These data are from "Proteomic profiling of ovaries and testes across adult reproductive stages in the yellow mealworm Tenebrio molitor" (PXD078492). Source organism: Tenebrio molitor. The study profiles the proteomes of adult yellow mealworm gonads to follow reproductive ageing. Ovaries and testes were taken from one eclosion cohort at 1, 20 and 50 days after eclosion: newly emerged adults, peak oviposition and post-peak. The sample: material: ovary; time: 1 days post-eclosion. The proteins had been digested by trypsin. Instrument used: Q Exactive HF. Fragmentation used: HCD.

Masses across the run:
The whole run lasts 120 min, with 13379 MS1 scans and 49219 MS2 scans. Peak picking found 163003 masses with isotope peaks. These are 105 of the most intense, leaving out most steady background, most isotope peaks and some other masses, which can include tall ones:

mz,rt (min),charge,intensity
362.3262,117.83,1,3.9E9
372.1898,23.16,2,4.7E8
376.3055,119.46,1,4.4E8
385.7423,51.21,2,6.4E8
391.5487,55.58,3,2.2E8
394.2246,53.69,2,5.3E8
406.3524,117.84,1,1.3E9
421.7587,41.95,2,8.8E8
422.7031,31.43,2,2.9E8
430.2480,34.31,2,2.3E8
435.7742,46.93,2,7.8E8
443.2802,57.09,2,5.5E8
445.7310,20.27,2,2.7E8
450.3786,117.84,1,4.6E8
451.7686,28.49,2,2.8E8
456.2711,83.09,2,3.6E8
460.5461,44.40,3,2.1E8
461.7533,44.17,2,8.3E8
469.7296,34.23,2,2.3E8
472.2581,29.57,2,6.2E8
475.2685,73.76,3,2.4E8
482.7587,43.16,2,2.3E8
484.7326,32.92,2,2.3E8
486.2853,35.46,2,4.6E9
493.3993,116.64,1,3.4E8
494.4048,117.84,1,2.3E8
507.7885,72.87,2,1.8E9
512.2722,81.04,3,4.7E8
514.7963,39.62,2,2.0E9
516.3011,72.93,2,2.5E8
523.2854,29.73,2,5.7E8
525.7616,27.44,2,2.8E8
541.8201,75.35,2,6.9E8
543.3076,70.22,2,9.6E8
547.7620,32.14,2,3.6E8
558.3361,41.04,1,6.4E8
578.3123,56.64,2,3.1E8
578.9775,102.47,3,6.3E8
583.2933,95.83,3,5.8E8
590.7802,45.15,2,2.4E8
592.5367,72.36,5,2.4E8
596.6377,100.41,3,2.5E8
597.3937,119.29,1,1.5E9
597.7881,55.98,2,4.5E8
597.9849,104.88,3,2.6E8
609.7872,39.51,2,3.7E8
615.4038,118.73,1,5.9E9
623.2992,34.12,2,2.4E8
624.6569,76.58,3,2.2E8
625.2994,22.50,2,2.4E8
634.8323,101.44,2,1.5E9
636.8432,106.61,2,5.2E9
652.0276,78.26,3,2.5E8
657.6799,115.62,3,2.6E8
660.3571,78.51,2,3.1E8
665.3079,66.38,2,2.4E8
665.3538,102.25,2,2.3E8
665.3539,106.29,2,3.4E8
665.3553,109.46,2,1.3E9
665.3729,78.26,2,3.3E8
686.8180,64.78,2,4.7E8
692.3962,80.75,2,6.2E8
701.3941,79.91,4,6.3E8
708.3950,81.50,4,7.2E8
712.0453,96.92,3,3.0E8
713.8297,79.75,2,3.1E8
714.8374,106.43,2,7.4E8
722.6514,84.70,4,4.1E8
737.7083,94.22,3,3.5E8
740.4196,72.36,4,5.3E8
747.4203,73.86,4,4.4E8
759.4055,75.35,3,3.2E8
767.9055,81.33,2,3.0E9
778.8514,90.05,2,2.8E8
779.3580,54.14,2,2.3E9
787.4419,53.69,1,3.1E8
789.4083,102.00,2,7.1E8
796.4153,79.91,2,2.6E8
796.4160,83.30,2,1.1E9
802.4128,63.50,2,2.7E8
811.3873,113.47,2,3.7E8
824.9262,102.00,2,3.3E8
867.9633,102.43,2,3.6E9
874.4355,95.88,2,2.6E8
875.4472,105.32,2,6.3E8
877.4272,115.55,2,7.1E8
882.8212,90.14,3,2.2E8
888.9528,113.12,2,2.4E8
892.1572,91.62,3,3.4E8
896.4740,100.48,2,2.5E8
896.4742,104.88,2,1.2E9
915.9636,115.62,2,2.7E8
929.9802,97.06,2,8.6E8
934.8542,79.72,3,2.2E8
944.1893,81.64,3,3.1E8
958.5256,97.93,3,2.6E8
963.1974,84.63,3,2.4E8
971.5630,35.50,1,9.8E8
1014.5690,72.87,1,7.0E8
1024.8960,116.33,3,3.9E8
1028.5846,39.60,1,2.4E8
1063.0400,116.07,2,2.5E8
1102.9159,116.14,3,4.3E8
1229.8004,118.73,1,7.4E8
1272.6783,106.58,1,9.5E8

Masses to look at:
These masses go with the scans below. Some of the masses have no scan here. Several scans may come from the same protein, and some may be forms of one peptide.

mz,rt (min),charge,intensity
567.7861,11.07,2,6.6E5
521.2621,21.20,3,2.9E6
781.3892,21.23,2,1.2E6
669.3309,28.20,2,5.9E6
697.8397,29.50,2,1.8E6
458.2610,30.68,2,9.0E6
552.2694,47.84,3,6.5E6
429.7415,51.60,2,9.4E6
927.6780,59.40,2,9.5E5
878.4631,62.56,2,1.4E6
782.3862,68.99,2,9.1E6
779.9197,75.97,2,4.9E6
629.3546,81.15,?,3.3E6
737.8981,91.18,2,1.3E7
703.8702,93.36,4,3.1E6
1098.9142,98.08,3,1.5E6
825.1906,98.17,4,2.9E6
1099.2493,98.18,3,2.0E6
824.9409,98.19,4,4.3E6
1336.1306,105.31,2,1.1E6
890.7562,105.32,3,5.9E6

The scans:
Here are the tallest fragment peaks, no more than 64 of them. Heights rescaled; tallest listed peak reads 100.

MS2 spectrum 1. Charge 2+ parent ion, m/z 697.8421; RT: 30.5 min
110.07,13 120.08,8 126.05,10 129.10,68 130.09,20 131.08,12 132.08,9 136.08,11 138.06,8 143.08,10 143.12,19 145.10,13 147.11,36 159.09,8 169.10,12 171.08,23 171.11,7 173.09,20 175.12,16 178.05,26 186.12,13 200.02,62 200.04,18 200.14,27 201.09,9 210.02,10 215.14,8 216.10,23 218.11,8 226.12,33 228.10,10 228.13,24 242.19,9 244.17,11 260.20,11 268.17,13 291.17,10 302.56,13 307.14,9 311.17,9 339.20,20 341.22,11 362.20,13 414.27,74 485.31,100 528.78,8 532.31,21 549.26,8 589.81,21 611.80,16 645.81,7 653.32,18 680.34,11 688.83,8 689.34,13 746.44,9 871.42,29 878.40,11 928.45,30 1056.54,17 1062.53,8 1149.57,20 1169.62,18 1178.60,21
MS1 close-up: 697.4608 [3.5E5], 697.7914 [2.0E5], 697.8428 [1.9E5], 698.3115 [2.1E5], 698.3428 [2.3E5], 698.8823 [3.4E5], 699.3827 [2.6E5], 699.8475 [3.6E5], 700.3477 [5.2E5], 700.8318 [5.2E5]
Peak identities: [(147.11, "y(1)"), (291.17, "y(3)"), (362.20, "y(4)"), (532.31, "y(6)"), (746.44, "y(8)"), (1062.53, "y(11)"), (1149.57, "y(12)"), (129.10, "y(1)-H2O"), (130.09, "y(1)-NH3"), (228.10, "b(2)-H2O"), (131.08, "a(1)"), (218.11, "a(2)"), (688.83, "precursor-H2O²⁺"), (689.34, "precursor-NH3²⁺")]
Interpretation: (+57.02)-TSSSNDTIGLAGSK
Estimated confidence: 0.70
Source protein: Microtubule-associated protein Jupiter (GEV33_002597, A0A8J6LEQ0), if the peptide is right

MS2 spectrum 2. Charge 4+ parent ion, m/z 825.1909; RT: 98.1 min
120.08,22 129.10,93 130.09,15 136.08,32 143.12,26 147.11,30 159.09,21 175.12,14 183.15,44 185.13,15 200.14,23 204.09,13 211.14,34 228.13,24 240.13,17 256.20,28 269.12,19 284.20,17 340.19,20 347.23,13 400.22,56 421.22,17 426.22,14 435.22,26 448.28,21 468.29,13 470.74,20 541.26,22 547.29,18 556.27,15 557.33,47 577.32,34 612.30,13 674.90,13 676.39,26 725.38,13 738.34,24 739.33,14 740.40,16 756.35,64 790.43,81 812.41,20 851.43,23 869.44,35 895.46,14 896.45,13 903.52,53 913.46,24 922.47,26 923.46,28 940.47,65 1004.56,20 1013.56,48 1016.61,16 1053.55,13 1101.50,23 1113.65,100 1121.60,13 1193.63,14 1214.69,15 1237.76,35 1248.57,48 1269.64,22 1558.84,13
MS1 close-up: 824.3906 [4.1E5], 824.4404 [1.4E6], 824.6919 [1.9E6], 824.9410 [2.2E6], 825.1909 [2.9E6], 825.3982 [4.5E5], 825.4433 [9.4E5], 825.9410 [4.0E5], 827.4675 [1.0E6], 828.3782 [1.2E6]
Peak identities: [(147.11, "y(1)"), (347.23, "y(3)"), (448.28, "y(4)"), (577.32, "y(5)"), (676.39, "y(6)"), (790.43, "y(7)"), (903.52, "y(8)"), (1016.61, "y(9)"), (1113.65, "y(10)"), (557.33, "y(10)²⁺"), (1214.69, "y(11)"), (1558.84, "y(14)"), (1013.56, "y(18)²⁺"), (1121.60, "y(20)²⁺"), (756.35, "b(7)"), (869.44, "b(8)"), (435.22, "b(8)²⁺"), (940.47, "b(9)"), (470.74, "b(9)²⁺"), (1053.55, "b(10)"), (1269.64, "b(12)"), (740.40, "b(14)²⁺"), (129.10, "y(1)-H2O"), (130.09, "y(1)-NH3"), (1004.56, "y(18)-H2O²⁺"), (738.34, "b(7)-H2O"), (739.33, "b(7)-NH3"), (851.43, "b(8)-H2O"), (426.22, "b(8)-H2O²⁺"), (922.47, "b(9)-H2O"), (183.15, "internal PI-CO"), (185.13, "internal IA"), (200.14, "internal AK"), (211.14, "internal PI"), (228.13, "internal NI"), (340.19, "internal PIE"), (468.29, "internal PIEK"), (541.26, "internal PSENI"), (612.30, "internal PSENIA"), (923.46, "b(9)-H2O M+1")]
Interpretation: EAKPSENIAITDPIEKTENTPLINVETTVK picked at isotope +3
Estimated confidence: 0.99
Source protein: Microtubule-associated protein Jupiter (GEV33_002597, A0A8J6LEQ0)

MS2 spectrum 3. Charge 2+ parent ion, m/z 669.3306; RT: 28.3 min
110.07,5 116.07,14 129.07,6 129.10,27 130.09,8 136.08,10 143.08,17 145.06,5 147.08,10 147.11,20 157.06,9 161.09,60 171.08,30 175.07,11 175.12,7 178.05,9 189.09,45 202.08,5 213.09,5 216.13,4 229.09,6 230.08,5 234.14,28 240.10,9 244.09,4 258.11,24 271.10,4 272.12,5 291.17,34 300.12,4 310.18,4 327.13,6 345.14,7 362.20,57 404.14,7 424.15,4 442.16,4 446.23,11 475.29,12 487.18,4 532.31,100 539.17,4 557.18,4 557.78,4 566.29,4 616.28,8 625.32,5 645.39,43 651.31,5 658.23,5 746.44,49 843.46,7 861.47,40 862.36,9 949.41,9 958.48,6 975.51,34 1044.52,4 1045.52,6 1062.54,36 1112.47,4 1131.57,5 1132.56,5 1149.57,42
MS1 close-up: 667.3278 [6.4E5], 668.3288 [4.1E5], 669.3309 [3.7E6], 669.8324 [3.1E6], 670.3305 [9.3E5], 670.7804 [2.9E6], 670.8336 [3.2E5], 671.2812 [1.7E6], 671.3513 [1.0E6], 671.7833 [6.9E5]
Peak identities: [(147.11, "y(1)"), (234.14, "y(2)"), (291.17, "y(3)"), (362.20, "y(4)"), (475.29, "y(5)"), (532.31, "y(6)"), (645.39, "y(7)"), (746.44, "y(8)"), (861.47, "y(9)"), (975.51, "y(10)"), (1062.54, "y(11)"), (1149.57, "y(12)"), (189.09, "b(2)"), (129.10, "y(1)-H2O"), (130.09, "y(1)-NH3"), (216.13, "y(2)-H2O"), (843.46, "y(9)-H2O"), (958.48, "y(10)-NH3"), (1045.52, "y(11)-NH3"), (1131.57, "y(12)-H2O"), (566.29, "y(12)-H2O²⁺"), (171.08, "b(2)-H2O"), (258.11, "b(3)-H2O"), (345.14, "b(4)-H2O"), (161.09, "a(2)"), (129.07, "internal AG"), (145.06, "internal GS"), (147.08, "internal SS-CO"), (157.06, "internal SS-H2O"), (175.07, "internal SS"), (202.08, "internal SN"), (230.08, "internal ND"), (404.14, "internal SSND")]
Interpretation: TSSSNDTIGLAGSK
Estimated confidence: 0.99
Source protein: Microtubule-associated protein Jupiter (GEV33_002597, A0A8J6LEQ0)

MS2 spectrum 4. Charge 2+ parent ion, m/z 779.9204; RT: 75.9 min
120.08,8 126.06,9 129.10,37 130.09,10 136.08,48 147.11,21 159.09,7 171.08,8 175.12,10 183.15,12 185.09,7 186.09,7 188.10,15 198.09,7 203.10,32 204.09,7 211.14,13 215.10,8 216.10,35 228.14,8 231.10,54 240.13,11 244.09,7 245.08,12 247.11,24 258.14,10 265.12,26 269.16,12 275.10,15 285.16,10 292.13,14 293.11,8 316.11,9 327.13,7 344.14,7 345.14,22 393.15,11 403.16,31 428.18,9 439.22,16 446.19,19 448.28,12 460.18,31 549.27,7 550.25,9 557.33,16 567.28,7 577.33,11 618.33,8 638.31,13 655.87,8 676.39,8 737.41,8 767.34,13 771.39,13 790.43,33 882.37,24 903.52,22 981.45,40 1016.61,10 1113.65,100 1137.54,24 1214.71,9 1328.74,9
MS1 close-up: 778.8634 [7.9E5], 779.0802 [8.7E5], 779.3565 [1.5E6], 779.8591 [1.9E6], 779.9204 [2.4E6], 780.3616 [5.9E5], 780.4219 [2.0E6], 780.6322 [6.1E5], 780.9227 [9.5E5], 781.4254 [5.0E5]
Peak identities: [(147.11, "y(1)"), (448.28, "y(4)"), (676.39, "y(6)"), (790.43, "y(7)"), (903.52, "y(8)"), (1016.61, "y(9)"), (1113.65, "y(10)"), (557.33, "y(10)²⁺"), (1214.71, "y(11)"), (1328.74, "y(12)"), (231.10, "b(2)"), (345.14, "b(3)"), (446.19, "b(4)"), (129.10, "y(1)-H2O"), (130.09, "y(1)-NH3"), (655.87, "y(12)-H2O²⁺"), (327.13, "b(3)-H2O"), (428.18, "b(4)-H2O"), (638.31, "b(6)-H2O"), (203.10, "a(2)"), (183.15, "internal PL-CO"), (188.10, "internal NT-CO"), (198.09, "internal NT-H2O"), (211.14, "internal PL"), (216.10, "internal NT"), (228.14, "internal IN"), (244.09, "internal EN")]
Interpretation: TENTPLINVETTVK
Estimated confidence: 0.99
Source protein: Microtubule-associated protein Jupiter (GEV33_002597, A0A8J6LEQ0)
Another precursor seems to contribute: EYQGVVDEAQYEK [z=2] - y(3) 439.22, y(4) 567.28, y(8) 981.45, y(10) 1137.54

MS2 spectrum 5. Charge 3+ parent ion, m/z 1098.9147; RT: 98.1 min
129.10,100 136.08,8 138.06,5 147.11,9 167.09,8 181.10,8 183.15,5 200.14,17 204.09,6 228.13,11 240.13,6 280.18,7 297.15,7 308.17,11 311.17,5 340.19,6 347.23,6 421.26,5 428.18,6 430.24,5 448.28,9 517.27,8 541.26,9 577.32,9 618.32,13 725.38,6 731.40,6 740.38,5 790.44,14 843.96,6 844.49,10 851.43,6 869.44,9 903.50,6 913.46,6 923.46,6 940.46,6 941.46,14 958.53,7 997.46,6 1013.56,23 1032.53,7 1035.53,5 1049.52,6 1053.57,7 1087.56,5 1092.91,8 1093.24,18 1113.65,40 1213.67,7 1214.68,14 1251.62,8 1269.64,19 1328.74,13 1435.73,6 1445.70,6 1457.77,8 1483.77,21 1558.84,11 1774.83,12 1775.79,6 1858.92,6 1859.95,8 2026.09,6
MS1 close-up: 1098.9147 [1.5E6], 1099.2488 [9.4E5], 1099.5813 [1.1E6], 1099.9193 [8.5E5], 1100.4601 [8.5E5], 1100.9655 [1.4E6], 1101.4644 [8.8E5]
Against scan 4, this peptide measures about 1735.90 Da heavier. The peaks in common include that scan's y(1), y(4), y(7), y(8), y(10), y(11) and y(12).
Peak identities: [(147.11, "y(1)"), (347.23, "y(3)"), (448.28, "y(4)"), (577.32, "y(5)"), (790.44, "y(7)"), (903.50, "y(8)"), (1113.65, "y(10)"), (1214.68, "y(11)"), (1328.74, "y(12)"), (1457.77, "y(13)"), (1558.84, "y(14)"), (843.96, "y(15)²⁺"), (2026.09, "y(18)"), (1013.56, "y(18)²⁺"), (1213.67, "y(22)²⁺"), (1483.77, "y(27)²⁺"), (869.44, "b(8)"), (940.46, "b(9)"), (1053.57, "b(10)"), (1269.64, "b(12)"), (740.38, "b(14)²⁺"), (129.10, "y(1)-H2O"), (311.17, "b(3)-H2O"), (851.43, "b(8)-H2O"), (923.46, "b(9)-NH3"), (1035.53, "b(10)-H2O"), (1251.62, "b(12)-H2O"), (1092.91, "precursor-H2O³⁺"), (1093.24, "precursor-NH3³⁺"), (200.14, "internal AK"), (228.13, "internal NI"), (340.19, "internal PIE"), (428.18, "internal PSEN"), (541.26, "internal PSENI")]
Interpretation: EAKPSENIAITDPIEKTENTPLINVETTVK
Estimated confidence: 0.99
Source protein: Microtubule-associated protein Jupiter (GEV33_002597, A0A8J6LEQ0)

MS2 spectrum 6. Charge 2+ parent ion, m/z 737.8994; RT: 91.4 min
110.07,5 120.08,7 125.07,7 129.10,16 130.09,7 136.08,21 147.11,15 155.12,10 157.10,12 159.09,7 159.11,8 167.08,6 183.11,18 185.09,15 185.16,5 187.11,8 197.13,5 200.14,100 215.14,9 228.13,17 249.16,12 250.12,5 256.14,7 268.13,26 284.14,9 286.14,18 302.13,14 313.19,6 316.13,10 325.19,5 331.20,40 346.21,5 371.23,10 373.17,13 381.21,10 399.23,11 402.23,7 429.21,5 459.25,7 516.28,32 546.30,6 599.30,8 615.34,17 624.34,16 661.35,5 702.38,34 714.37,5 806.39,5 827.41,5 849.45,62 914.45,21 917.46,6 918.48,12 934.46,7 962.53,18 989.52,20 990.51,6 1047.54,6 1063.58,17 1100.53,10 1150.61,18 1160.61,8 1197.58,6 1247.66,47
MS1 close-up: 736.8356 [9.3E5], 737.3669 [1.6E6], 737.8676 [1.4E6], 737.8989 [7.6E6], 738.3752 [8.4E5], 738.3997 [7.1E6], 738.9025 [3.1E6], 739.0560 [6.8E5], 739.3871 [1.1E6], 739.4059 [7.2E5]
Peak identities: [(147.11, "y(1)"), (331.20, "y(3)"), (402.23, "y(4)"), (459.25, "y(5)"), (516.28, "y(6)"), (615.34, "y(7)"), (702.38, "y(8)"), (849.45, "y(9)"), (962.53, "y(10)"), (1063.58, "y(11)"), (1150.61, "y(12)"), (1247.66, "y(13)"), (624.34, "y(13)²⁺"), (228.13, "b(2)"), (325.19, "b(3)"), (129.10, "y(1)-H2O"), (130.09, "y(1)-NH3"), (313.19, "y(3)-H2O"), (200.14, "a(2)"), (157.10, "internal VG"), (159.11, "internal SV-CO"), (167.08, "internal PS-H2O"), (185.09, "internal PS"), (187.11, "internal SV"), (197.13, "internal TI-H2O"), (215.14, "internal TI"), (268.13, "internal PST-H2O"), (286.14, "internal PST"), (399.23, "internal LPST"), (120.08, "imm. F")]
Interpretation: NLPSTIFSVGGAPSK
Estimated confidence: 0.99
Source protein: Microtubule-associated protein Jupiter (GEV33_002597, A0A8J6LEQ0)

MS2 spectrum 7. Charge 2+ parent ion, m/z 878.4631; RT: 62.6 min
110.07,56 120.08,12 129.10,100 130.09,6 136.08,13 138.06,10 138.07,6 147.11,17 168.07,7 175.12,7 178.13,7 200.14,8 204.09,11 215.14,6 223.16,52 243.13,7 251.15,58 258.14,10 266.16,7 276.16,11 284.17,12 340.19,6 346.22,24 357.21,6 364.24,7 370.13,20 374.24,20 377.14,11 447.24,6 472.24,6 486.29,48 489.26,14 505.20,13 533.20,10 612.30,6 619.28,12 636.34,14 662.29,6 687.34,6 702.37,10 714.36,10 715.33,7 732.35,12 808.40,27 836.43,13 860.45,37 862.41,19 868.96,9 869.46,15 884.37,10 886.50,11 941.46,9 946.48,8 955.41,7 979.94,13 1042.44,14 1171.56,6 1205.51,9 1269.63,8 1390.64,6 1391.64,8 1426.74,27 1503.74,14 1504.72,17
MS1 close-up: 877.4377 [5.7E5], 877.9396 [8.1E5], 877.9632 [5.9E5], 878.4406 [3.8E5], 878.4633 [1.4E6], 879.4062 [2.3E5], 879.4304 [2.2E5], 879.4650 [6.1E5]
Peak identities: [(147.11, "y(1)"), (276.16, "y(2)"), (486.29, "y(4)"), (702.37, "y(6)"), (886.50, "y(8)"), (1426.74, "y(13)"), (1269.63, "b(12)"), (129.10, "y(1)-H2O"), (130.09, "y(1)-NH3"), (258.14, "y(2)-H2O"), (868.96, "precursor-H2O²⁺"), (869.46, "precursor-H2O²⁺ M+1")]
Interpretation: EAKPSENIAITDPIEK picked at isotope +1
Estimated confidence: 0.85
Source protein: Microtubule-associated protein Jupiter (GEV33_002597, A0A8J6LEQ0)

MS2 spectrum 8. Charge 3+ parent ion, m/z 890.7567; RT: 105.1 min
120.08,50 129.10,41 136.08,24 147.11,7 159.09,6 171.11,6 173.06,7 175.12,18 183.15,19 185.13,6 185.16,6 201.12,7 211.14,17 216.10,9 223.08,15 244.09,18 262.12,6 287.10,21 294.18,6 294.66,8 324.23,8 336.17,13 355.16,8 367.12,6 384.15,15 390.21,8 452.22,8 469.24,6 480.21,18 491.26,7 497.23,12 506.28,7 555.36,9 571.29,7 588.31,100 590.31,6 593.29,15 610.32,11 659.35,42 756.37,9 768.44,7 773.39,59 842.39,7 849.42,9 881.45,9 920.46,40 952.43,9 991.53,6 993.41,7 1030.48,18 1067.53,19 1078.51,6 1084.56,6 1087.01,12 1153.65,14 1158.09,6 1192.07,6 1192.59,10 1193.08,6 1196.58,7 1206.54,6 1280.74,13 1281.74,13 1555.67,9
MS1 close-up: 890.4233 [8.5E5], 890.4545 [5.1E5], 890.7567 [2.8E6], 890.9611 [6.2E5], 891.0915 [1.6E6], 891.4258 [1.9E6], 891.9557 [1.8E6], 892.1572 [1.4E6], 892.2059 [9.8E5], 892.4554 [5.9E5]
Peak identities: [(175.12, "y(1)"), (390.21, "y(3)"), (491.26, "y(4)"), (588.31, "y(5)"), (294.66, "y(5)²⁺"), (659.35, "y(6)"), (773.39, "y(7)"), (920.46, "y(8)"), (1067.53, "y(9)"), (1196.58, "y(10)"), (1555.67, "y(13)"), (842.39, "y(14)²⁺"), (952.43, "y(16)²⁺"), (1030.48, "y(18)²⁺"), (1087.01, "y(19)²⁺"), (173.06, "b(2)"), (287.10, "b(3)"), (384.15, "b(4)"), (497.23, "b(5)"), (610.32, "b(6)"), (571.29, "y(5)-NH3"), (756.37, "y(7)-NH3"), (452.22, "y(8)-NH3²⁺"), (1078.51, "y(19)-NH3²⁺"), (367.12, "b(4)-NH3"), (480.21, "b(5)-NH3"), (593.29, "b(6)-NH3"), (469.24, "a(5)"), (171.11, "internal LG"), (183.15, "internal PL-CO"), (211.14, "internal PL"), (216.10, "internal SQ"), (262.12, "internal FN"), (324.23, "internal PLL"), (120.08, "imm. F"), (136.08, "imm. Y")]
Interpretation: DGNPLLGVGYKDDEEFFNAPTSQR picked at isotope +1
Estimated confidence: 0.99
Source protein: Microtubule-associated protein Jupiter (GEV33_002597, A0A8J6LEQ0)

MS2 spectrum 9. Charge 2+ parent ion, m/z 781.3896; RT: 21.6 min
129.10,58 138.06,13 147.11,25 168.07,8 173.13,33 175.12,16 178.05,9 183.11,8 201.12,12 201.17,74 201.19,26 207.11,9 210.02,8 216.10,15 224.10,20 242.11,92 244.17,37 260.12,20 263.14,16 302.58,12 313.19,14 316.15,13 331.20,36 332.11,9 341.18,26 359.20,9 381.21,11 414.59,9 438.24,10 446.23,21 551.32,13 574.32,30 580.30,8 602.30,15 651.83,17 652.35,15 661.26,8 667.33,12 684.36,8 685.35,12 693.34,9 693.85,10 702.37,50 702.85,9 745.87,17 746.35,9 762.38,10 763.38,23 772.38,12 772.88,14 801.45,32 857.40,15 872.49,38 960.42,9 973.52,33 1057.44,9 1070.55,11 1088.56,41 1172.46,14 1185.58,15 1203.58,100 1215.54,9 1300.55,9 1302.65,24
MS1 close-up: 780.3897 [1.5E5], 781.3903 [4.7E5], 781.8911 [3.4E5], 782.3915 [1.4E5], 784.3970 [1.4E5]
Peak identities: [(147.11, "y(1)"), (244.17, "y(2)"), (331.20, "y(3)"), (446.23, "y(4)"), (574.32, "y(5)"), (702.37, "y(6)"), (801.45, "y(7)"), (872.49, "y(8)"), (973.52, "y(9)"), (1088.56, "y(10)"), (1203.58, "y(11)"), (602.30, "y(11)²⁺"), (1302.65, "y(12)"), (651.83, "y(12)²⁺"), (745.87, "y(14)²⁺"), (260.12, "b(3)"), (359.20, "b(4)"), (129.10, "y(1)-H2O"), (313.19, "y(3)-H2O"), (685.35, "y(6)-NH3"), (1070.55, "y(10)-H2O"), (1185.58, "y(11)-H2O"), (693.34, "y(13)-H2O²⁺"), (693.85, "y(13)-NH3²⁺"), (242.11, "b(3)-H2O"), (341.18, "b(4)-H2O"), (772.38, "precursor-H2O²⁺"), (772.88, "precursor-NH3²⁺"), (173.13, "internal TV-CO"), (183.11, "internal TV-H2O"), (201.12, "internal TV"), (316.15, "internal TVD"), (332.11, "internal DDT")]
Interpretation: ASTVDDTAVQKDSPK
Estimated confidence: 0.99
Source protein: Microtubule-associated protein Jupiter (GEV33_002597, A0A8J6LEQ0)

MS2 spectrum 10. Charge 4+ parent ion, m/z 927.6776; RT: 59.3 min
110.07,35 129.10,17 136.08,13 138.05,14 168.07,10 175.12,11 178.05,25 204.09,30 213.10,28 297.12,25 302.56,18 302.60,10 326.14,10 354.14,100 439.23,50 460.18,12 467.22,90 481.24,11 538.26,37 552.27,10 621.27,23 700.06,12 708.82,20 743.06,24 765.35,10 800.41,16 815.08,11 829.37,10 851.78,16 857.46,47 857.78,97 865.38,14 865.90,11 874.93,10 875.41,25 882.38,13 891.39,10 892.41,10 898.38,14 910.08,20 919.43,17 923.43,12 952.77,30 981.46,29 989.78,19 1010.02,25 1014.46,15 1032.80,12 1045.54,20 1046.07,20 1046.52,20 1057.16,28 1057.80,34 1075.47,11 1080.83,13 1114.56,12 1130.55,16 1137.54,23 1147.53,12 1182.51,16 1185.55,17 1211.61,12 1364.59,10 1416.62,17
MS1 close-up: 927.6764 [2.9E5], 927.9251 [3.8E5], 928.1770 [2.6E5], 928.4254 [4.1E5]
Peak identities: nothing assigned
Interpretation: unidentified

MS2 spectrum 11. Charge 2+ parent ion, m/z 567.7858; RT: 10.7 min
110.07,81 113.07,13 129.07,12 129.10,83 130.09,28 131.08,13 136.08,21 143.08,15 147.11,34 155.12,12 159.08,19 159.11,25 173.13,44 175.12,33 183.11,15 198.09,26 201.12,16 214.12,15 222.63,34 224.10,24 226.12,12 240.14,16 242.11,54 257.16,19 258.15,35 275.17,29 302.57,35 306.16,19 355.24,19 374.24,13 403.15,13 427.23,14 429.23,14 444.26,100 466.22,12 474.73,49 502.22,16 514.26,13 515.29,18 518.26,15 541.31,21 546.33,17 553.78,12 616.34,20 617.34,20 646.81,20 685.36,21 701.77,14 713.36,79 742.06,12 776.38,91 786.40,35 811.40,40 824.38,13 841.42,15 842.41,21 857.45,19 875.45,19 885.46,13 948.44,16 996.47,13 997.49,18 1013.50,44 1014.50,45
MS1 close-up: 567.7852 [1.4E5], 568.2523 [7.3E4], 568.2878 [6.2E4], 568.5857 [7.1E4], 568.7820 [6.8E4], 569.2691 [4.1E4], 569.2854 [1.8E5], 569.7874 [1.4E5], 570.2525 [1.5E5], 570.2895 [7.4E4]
Compared with scan 9, this peptide measures about 427.21 Da lighter. The peaks in common include that scan's y(1). Shifted by that mass: that scan's y(6) to 275.17 (y(2) here), y(7) to 374.24 (y(3) here), y(9) to 546.33 (y(5) here), y(11) to 776.38 (y(7) here), y(12) to 875.45 (y(8) here).
Peak identities: [(147.11, "y(1)"), (275.17, "y(2)"), (374.24, "y(3)"), (546.33, "y(5)"), (776.38, "y(7)"), (875.45, "y(8)"), (159.08, "b(2)"), (129.10, "y(1)-H2O"), (130.09, "y(1)-NH3"), (257.16, "y(2)-H2O"), (258.15, "y(2)-NH3"), (242.11, "b(3)-H2O"), (131.08, "a(2)")]
Interpretation: ASTVDDTAVQK
Estimated confidence: 0.98
Source protein: Microtubule-associated protein Jupiter (GEV33_002597, A0A8J6LEQ0)

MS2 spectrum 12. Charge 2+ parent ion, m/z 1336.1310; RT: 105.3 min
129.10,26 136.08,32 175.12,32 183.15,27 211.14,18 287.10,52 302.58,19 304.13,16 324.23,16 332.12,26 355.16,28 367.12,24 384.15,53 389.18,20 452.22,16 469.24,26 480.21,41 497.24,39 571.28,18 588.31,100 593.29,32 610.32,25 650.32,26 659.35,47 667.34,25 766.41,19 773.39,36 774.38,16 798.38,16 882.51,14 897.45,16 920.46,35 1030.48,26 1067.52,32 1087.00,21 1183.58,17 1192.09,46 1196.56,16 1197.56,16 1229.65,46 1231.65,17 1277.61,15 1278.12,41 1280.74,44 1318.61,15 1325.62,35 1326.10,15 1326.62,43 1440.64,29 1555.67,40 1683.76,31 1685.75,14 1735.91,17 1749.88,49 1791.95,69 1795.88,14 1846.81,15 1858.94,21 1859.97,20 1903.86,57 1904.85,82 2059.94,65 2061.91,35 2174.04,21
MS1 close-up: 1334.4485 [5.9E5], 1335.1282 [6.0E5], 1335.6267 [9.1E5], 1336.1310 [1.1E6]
Peak identities: [(175.12, "y(1)"), (588.31, "y(5)"), (659.35, "y(6)"), (773.39, "y(7)"), (920.46, "y(8)"), (1067.52, "y(9)"), (1196.56, "y(10)"), (1325.62, "y(11)"), (1440.64, "y(12)"), (1555.67, "y(13)"), (1683.76, "y(14)"), (1846.81, "y(15)"), (1903.86, "y(16)"), (2059.94, "y(18)"), (1030.48, "y(18)²⁺"), (1087.00, "y(19)²⁺"), (1192.09, "y(21)²⁺"), (1277.61, "y(23)²⁺"), (287.10, "b(3)"), (384.15, "b(4)"), (497.24, "b(5)"), (610.32, "b(6)"), (667.34, "b(7)"), (766.41, "b(8)"), (571.28, "y(5)-NH3"), (1183.58, "y(21)-NH3²⁺"), (367.12, "b(4)-NH3"), (480.21, "b(5)-NH3"), (593.29, "b(6)-NH3"), (650.32, "b(7)-NH3"), (469.24, "a(5)"), (1326.62, "precursor-NH3²⁺"), (183.15, "internal PL-CO"), (211.14, "internal PL"), (324.23, "internal PLL"), (136.08, "imm. Y"), (1197.56, "y(10) M+1"), (1278.12, "y(23)²⁺ M+1")]
Interpretation: DGNPLLGVGYKDDEEFFNAPTSQR picked at isotope +2
Estimated confidence: 0.99
Source protein: Microtubule-associated protein Jupiter (GEV33_002597, A0A8J6LEQ0)

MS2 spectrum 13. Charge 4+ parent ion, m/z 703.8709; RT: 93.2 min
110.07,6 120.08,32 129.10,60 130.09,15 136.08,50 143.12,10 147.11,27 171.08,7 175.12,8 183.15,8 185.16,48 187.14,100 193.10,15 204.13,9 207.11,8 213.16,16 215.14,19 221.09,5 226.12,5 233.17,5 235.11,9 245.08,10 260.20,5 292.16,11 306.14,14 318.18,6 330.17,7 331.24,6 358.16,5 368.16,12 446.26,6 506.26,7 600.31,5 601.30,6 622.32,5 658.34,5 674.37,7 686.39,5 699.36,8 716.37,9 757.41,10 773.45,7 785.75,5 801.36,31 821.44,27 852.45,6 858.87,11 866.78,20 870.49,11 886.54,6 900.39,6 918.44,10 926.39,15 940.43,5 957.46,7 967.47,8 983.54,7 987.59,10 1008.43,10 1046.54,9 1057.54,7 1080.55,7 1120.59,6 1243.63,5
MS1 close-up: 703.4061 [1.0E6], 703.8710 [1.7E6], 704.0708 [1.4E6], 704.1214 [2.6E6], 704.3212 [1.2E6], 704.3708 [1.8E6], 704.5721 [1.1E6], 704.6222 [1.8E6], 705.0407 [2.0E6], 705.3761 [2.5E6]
Peak identities: [(147.11, "y(1)"), (260.20, "y(2)"), (331.24, "y(3)"), (446.26, "y(4)"), (674.37, "y(6)"), (918.44, "y(8)"), (1046.54, "y(9)"), (716.37, "y(13)²⁺"), (821.44, "y(15)²⁺"), (866.78, "y(23)³⁺"), (215.14, "b(2)"), (330.17, "b(3)"), (129.10, "y(1)-H2O"), (130.09, "y(1)-NH3"), (187.14, "a(2)"), (699.36, "precursor-H2O⁴⁺")]
Interpretation: TIDELKNDNKPIAQSVKDEIDDAIK
Estimated confidence: 0.90
Source protein: Microtubule-associated protein Jupiter (GEV33_002597, A0A8J6LEQ0)

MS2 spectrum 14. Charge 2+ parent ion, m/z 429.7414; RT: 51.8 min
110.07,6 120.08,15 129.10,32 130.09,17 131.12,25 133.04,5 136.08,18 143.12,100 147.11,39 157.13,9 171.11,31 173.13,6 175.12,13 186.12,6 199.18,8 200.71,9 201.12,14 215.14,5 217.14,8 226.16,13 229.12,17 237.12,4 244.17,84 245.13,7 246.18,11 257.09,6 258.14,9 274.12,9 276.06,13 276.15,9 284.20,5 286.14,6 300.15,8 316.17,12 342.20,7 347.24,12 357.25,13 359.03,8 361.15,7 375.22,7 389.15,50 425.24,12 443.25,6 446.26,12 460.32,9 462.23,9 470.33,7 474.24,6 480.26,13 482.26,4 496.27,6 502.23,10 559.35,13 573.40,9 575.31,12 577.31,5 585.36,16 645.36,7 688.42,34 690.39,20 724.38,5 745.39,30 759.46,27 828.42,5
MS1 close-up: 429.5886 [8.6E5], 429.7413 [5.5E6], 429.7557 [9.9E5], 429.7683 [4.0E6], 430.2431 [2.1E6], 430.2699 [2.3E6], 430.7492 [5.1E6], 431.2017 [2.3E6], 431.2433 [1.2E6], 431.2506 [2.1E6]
Peak identities: [(147.11, "y(1)"), (244.17, "y(2)"), (357.25, "y(3)"), (470.33, "y(4)"), (585.36, "y(5)"), (745.39, "y(6)"), (274.12, "b(2)"), (389.15, "b(3)"), (502.23, "b(4)"), (129.10, "y(1)-H2O"), (130.09, "y(1)-NH3"), (226.16, "y(2)-H2O"), (361.15, "a(3)"), (474.24, "a(4)"), (342.20, "internal DIL"), (133.04, "imm. C(cam)")]
Interpretation: LC(+57.02)DILPK
Estimated confidence: 0.98
Source protein: Microtubule-associated protein Jupiter (GEV33_002597, A0A8J6LEQ0)
Another precursor seems to contribute: VADILTVK [z=2] - b(2) 171.11, y(2) 246.18, b(3) 286.14, y(4) 460.32, y(5) 573.40, y(6) 688.42, y(7) 759.46

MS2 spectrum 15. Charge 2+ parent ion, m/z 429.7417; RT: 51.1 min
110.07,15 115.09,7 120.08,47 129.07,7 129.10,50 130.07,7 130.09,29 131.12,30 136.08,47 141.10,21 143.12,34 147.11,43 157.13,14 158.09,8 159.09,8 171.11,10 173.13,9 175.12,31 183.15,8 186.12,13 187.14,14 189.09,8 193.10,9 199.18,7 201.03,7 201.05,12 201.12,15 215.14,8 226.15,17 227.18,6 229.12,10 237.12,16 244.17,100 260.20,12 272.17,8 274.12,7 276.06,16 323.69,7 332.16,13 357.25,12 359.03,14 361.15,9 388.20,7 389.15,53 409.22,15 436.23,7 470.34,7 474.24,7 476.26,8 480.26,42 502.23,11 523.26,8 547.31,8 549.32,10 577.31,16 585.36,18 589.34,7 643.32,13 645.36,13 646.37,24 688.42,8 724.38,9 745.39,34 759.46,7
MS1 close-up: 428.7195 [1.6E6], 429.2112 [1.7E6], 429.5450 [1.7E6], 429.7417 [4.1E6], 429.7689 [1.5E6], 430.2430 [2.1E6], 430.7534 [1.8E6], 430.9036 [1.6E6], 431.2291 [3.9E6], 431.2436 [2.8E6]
Same precursor as scan 14. Recurring here: that scan's b(3), b(4), y(1), y(2), y(3), y(4), y(5) and y(6).
Peak identities: [(147.11, "y(1)"), (244.17, "y(2)"), (357.25, "y(3)"), (470.34, "y(4)"), (585.36, "y(5)"), (745.39, "y(6)"), (274.12, "b(2)"), (389.15, "b(3)"), (502.23, "b(4)"), (129.10, "y(1)-H2O"), (130.09, "y(1)-NH3"), (226.15, "y(2)-H2O"), (361.15, "a(3)"), (474.24, "a(4)")]
Interpretation: LC(+57.02)DILPK
Estimated confidence: 0.98
Source protein: Microtubule-associated protein Jupiter (GEV33_002597, A0A8J6LEQ0)

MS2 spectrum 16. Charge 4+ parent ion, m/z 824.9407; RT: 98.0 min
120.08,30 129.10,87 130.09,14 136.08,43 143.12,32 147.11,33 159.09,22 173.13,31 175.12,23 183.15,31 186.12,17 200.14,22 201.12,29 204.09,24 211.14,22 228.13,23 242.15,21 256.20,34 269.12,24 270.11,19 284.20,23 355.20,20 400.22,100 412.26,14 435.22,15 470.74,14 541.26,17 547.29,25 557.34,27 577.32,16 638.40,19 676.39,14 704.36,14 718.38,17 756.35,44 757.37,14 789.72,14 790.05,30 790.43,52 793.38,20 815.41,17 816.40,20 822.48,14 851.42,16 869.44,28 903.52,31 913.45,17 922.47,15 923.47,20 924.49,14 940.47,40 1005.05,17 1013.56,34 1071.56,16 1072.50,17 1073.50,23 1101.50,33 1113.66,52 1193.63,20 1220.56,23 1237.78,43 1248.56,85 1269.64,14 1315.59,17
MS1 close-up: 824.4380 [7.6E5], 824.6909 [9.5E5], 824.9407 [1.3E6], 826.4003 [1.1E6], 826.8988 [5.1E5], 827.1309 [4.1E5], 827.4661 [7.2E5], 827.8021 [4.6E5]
Peak identities: [(147.11, "y(1)"), (577.32, "y(5)"), (676.39, "y(6)"), (790.43, "y(7)"), (903.52, "y(8)"), (1113.66, "y(10)"), (557.34, "y(10)²⁺"), (1013.56, "y(18)²⁺"), (756.35, "b(7)"), (869.44, "b(8)"), (435.22, "b(8)²⁺"), (940.47, "b(9)"), (470.74, "b(9)²⁺"), (1269.64, "b(12)"), (129.10, "y(1)-H2O"), (130.09, "y(1)-NH3"), (1005.05, "y(18)-NH3²⁺"), (851.42, "b(8)-H2O"), (922.47, "b(9)-H2O"), (412.26, "internal NIAI"), (541.26, "internal PSENI"), (923.47, "b(9)-H2O M+1")]
Interpretation: EAKPSENIAITDPIEKTENTPLINVETTVK picked at isotope +2
Estimated confidence: 0.90
Source protein: Microtubule-associated protein Jupiter (GEV33_002597, A0A8J6LEQ0)

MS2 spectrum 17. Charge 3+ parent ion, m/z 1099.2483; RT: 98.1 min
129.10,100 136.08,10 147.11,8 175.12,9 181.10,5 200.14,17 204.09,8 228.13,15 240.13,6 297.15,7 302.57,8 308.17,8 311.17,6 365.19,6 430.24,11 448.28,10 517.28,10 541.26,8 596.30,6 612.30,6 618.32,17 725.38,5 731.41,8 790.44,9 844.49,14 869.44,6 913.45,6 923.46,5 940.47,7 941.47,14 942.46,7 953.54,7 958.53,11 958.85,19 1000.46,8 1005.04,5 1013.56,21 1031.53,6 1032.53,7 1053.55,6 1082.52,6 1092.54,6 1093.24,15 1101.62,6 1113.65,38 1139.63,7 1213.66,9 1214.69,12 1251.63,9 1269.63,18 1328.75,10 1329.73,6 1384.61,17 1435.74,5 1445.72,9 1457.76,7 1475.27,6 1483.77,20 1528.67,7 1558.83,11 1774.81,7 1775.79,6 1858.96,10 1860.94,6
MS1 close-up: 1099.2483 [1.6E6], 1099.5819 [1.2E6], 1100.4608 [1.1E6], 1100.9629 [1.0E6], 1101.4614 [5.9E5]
Peak identities: [(147.11, "y(1)"), (448.28, "y(4)"), (790.44, "y(7)"), (1113.65, "y(10)"), (1214.69, "y(11)"), (1328.75, "y(12)"), (1457.76, "y(13)"), (1558.83, "y(14)"), (1013.56, "y(18)²⁺"), (1213.66, "y(22)²⁺"), (1483.77, "y(27)²⁺"), (869.44, "b(8)"), (940.47, "b(9)"), (1053.55, "b(10)"), (1269.63, "b(12)"), (129.10, "y(1)-H2O"), (1005.04, "y(18)-NH3²⁺"), (1475.27, "y(27)-NH3²⁺"), (311.17, "b(3)-H2O"), (923.46, "b(9)-NH3"), (1251.63, "b(12)-H2O"), (1093.24, "precursor-NH3³⁺"), (612.30, "internal PSENIA"), (941.47, "b(9) M+1")]
Interpretation: EAKPSENIAITDPIEKTENTPLINVETTVK picked at isotope +1
Estimated confidence: 0.90
Source protein: Microtubule-associated protein Jupiter (GEV33_002597, A0A8J6LEQ0)

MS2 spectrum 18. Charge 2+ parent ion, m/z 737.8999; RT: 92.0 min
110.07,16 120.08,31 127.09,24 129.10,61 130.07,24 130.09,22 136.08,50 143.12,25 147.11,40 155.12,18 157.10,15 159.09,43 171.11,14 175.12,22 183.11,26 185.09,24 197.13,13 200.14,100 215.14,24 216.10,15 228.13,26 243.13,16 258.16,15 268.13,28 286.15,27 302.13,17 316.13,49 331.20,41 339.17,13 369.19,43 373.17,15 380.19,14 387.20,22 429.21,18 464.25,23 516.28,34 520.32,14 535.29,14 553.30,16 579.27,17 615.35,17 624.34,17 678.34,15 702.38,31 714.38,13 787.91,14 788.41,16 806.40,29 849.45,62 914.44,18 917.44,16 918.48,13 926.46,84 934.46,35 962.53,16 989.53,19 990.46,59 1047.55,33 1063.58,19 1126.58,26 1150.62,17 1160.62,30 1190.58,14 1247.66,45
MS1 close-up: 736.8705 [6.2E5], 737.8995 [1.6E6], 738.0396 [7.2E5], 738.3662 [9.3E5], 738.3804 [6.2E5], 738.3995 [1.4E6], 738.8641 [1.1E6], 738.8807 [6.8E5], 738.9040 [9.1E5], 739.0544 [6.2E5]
Same precursor as scan 6. The peaks in common include scan 6's y(7), y(8), y(9), y(10), y(11), y(12), y(13) and y(13)²⁺.
Peak identities: [(147.11, "y(1)"), (331.20, "y(3)"), (516.28, "y(6)"), (615.35, "y(7)"), (702.38, "y(8)"), (849.45, "y(9)"), (962.53, "y(10)"), (1063.58, "y(11)"), (1150.62, "y(12)"), (1247.66, "y(13)"), (624.34, "y(13)²⁺"), (228.13, "b(2)"), (129.10, "y(1)-H2O"), (130.09, "y(1)-NH3"), (200.14, "a(2)"), (120.08, "imm. F")]
Interpretation: NLPSTIFSVGGAPSK
Estimated confidence: 0.99
Source protein: Microtubule-associated protein Jupiter (GEV33_002597, A0A8J6LEQ0)

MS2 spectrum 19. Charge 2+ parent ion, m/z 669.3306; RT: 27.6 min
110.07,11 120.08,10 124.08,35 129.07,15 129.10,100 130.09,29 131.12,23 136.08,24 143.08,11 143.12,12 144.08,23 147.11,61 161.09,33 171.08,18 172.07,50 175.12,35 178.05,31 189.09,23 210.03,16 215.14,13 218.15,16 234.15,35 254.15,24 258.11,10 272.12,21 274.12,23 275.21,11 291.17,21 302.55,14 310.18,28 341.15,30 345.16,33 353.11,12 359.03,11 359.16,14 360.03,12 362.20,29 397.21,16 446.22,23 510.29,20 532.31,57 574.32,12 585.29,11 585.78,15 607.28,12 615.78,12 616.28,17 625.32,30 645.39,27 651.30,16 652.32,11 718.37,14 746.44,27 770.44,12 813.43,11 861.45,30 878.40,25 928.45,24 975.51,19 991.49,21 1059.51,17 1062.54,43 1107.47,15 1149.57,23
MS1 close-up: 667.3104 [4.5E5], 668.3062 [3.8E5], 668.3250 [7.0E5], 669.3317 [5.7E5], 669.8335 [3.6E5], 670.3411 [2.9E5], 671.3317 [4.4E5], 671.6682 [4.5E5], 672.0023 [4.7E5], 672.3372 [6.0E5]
Same precursor as scan 3. The peaks in common include scan 3's y(3), y(4), y(6), y(7), y(8), y(10), y(11) and y(12).
Peak identities: [(147.11, "y(1)"), (234.15, "y(2)"), (291.17, "y(3)"), (362.20, "y(4)"), (532.31, "y(6)"), (645.39, "y(7)"), (746.44, "y(8)"), (975.51, "y(10)"), (1062.54, "y(11)"), (1149.57, "y(12)"), (189.09, "b(2)"), (129.10, "y(1)-H2O"), (130.09, "y(1)-NH3"), (171.08, "b(2)-H2O"), (258.11, "b(3)-H2O"), (161.09, "a(2)")]
Interpretation: TSSSNDTIGLAGSK
Estimated confidence: 0.99
Source protein: Microtubule-associated protein Jupiter (GEV33_002597, A0A8J6LEQ0)

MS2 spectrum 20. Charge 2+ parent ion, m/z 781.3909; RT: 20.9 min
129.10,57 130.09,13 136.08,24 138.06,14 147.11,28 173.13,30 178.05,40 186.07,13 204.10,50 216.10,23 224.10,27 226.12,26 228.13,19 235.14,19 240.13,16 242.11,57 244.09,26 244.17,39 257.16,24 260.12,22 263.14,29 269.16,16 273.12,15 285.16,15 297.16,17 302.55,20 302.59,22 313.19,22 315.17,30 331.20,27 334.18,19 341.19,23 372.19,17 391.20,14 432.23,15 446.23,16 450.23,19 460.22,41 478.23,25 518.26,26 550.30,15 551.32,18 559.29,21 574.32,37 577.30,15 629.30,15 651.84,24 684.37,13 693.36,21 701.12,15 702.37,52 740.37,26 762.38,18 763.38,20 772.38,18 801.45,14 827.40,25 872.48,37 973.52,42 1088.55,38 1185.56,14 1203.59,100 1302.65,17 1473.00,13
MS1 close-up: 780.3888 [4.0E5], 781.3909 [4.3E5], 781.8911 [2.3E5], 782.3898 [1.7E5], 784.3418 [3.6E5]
Same precursor as scan 9. Recurring here: that scan's y(6), y(7), y(8), y(9), y(10), y(11), y(12) and y(12)²⁺.
Peak identities: [(147.11, "y(1)"), (244.17, "y(2)"), (331.20, "y(3)"), (574.32, "y(5)"), (702.37, "y(6)"), (801.45, "y(7)"), (872.48, "y(8)"), (973.52, "y(9)"), (1088.55, "y(10)"), (1203.59, "y(11)"), (1302.65, "y(12)"), (651.84, "y(12)²⁺"), (260.12, "b(3)"), (129.10, "y(1)-H2O"), (130.09, "y(1)-NH3"), (313.19, "y(3)-H2O"), (684.37, "y(6)-H2O"), (1185.56, "y(11)-H2O"), (693.36, "y(13)-H2O²⁺"), (242.11, "b(3)-H2O"), (341.19, "b(4)-H2O"), (772.38, "precursor-H2O²⁺"), (228.13, "internal VQ"), (257.16, "internal QK")]
Interpretation: ASTVDDTAVQKDSPK
Estimated confidence: 0.99
Source protein: Microtubule-associated protein Jupiter (GEV33_002597, A0A8J6LEQ0)

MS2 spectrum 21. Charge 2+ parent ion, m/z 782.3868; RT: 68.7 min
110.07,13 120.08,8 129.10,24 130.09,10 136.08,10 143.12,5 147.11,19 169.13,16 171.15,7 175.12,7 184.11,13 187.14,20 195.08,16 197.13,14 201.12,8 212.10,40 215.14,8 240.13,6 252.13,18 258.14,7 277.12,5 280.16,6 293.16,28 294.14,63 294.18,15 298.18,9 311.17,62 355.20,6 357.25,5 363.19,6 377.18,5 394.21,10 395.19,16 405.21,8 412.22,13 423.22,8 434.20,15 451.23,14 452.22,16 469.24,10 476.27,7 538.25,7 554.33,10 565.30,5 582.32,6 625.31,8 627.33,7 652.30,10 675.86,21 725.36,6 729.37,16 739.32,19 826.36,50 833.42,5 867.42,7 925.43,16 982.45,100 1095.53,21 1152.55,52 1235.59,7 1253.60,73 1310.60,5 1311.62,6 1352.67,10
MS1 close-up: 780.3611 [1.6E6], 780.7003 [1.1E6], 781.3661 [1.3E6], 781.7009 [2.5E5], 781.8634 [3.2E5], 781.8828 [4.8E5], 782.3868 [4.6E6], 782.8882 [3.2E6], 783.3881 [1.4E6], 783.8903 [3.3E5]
Peak identities: [(147.11, "y(1)"), (294.18, "y(2)"), (423.22, "y(3)"), (538.25, "y(4)"), (652.30, "y(5)"), (739.32, "y(6)"), (826.36, "y(7)"), (925.43, "y(8)"), (982.45, "y(9)"), (1095.53, "y(10)"), (1152.55, "y(11)"), (1253.60, "y(12)"), (1352.67, "y(13)"), (212.10, "b(2)"), (311.17, "b(3)"), (412.22, "b(4)"), (469.24, "b(5)"), (582.32, "b(6)"), (129.10, "y(1)-H2O"), (130.09, "y(1)-NH3"), (405.21, "y(3)-H2O"), (1235.59, "y(12)-H2O"), (195.08, "b(2)-NH3"), (293.16, "b(3)-H2O"), (294.14, "b(3)-NH3"), (394.21, "b(4)-H2O"), (395.19, "b(4)-NH3"), (451.23, "b(5)-H2O"), (452.22, "b(5)-NH3"), (565.30, "b(6)-NH3"), (184.11, "a(2)"), (554.33, "a(6)"), (169.13, "internal PV-CO"), (197.13, "internal PV"), (201.12, "internal VT"), (240.13, "internal VTG-H2O"), (258.14, "internal VTG"), (277.12, "internal EF"), (280.16, "internal PVT-H2O"), (298.18, "internal PVT"), (355.20, "internal PVTG"), (120.08, "imm. F")]
Interpretation: NPVTGIGVSSNDEFK
Estimated confidence: 0.99
Source protein: Microtubule-associated protein Jupiter (GEV33_002597, A0A8J6LEQ0)

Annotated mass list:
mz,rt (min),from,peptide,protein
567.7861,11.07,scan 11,ASTVDDTAVQK,Microtubule-associated protein Jupiter (A0A8J6LEQ0)
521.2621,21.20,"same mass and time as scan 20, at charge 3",ASTVDDTAVQKDSPK,Microtubule-associated protein Jupiter (A0A8J6LEQ0)
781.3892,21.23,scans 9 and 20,ASTVDDTAVQKDSPK,Microtubule-associated protein Jupiter (A0A8J6LEQ0)
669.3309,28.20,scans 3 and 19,TSSSNDTIGLAGSK,Microtubule-associated protein Jupiter (A0A8J6LEQ0)
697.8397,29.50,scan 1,(+57.02)-TSSSNDTIGLAGSK (uncertain),"Microtubule-associated protein Jupiter (A0A8J6LEQ0), if the peptide is right"
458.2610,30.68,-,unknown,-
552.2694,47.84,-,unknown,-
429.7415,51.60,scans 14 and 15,LC(+57.02)DILPK,Microtubule-associated protein Jupiter (A0A8J6LEQ0)
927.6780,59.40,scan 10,unknown,-
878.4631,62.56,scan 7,EAKPSENIAITDPIEK picked at isotope +1,Microtubule-associated protein Jupiter (A0A8J6LEQ0)
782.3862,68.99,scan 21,NPVTGIGVSSNDEFK,Microtubule-associated protein Jupiter (A0A8J6LEQ0)
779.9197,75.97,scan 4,TENTPLINVETTVK,Microtubule-associated protein Jupiter (A0A8J6LEQ0)
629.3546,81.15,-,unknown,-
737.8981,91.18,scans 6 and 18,NLPSTIFSVGGAPSK,Microtubule-associated protein Jupiter (A0A8J6LEQ0)
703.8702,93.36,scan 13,TIDELKNDNKPIAQSVKDEIDDAIK,Microtubule-associated protein Jupiter (A0A8J6LEQ0)
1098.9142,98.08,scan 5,EAKPSENIAITDPIEKTENTPLINVETTVK,Microtubule-associated protein Jupiter (A0A8J6LEQ0)
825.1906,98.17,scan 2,EAKPSENIAITDPIEKTENTPLINVETTVK picked at isotope +3,Microtubule-associated protein Jupiter (A0A8J6LEQ0)
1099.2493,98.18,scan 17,EAKPSENIAITDPIEKTENTPLINVETTVK picked at isotope +1,Microtubule-associated protein Jupiter (A0A8J6LEQ0)
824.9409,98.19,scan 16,EAKPSENIAITDPIEKTENTPLINVETTVK picked at isotope +2,Microtubule-associated protein Jupiter (A0A8J6LEQ0)
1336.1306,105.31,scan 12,DGNPLLGVGYKDDEEFFNAPTSQR picked at isotope +2,Microtubule-associated protein Jupiter (A0A8J6LEQ0)
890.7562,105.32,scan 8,DGNPLLGVGYKDDEEFFNAPTSQR picked at isotope +1,Microtubule-associated protein Jupiter (A0A8J6LEQ0)

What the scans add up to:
- Scans 2, 3, 4, 5, 6, 7, 8, 9, 11, 12, 13, 14, 15, 16, 17, 18, 19, 20 and 21: 11 peptides of Microtubule-associated protein Jupiter (GEV33_002597, A0A8J6LEQ0). These scans cover residues 33-77, 87-118, 139-153, 166-179, 185-199 and 207-230 of its 241 residues. Scan 1 may belong here too.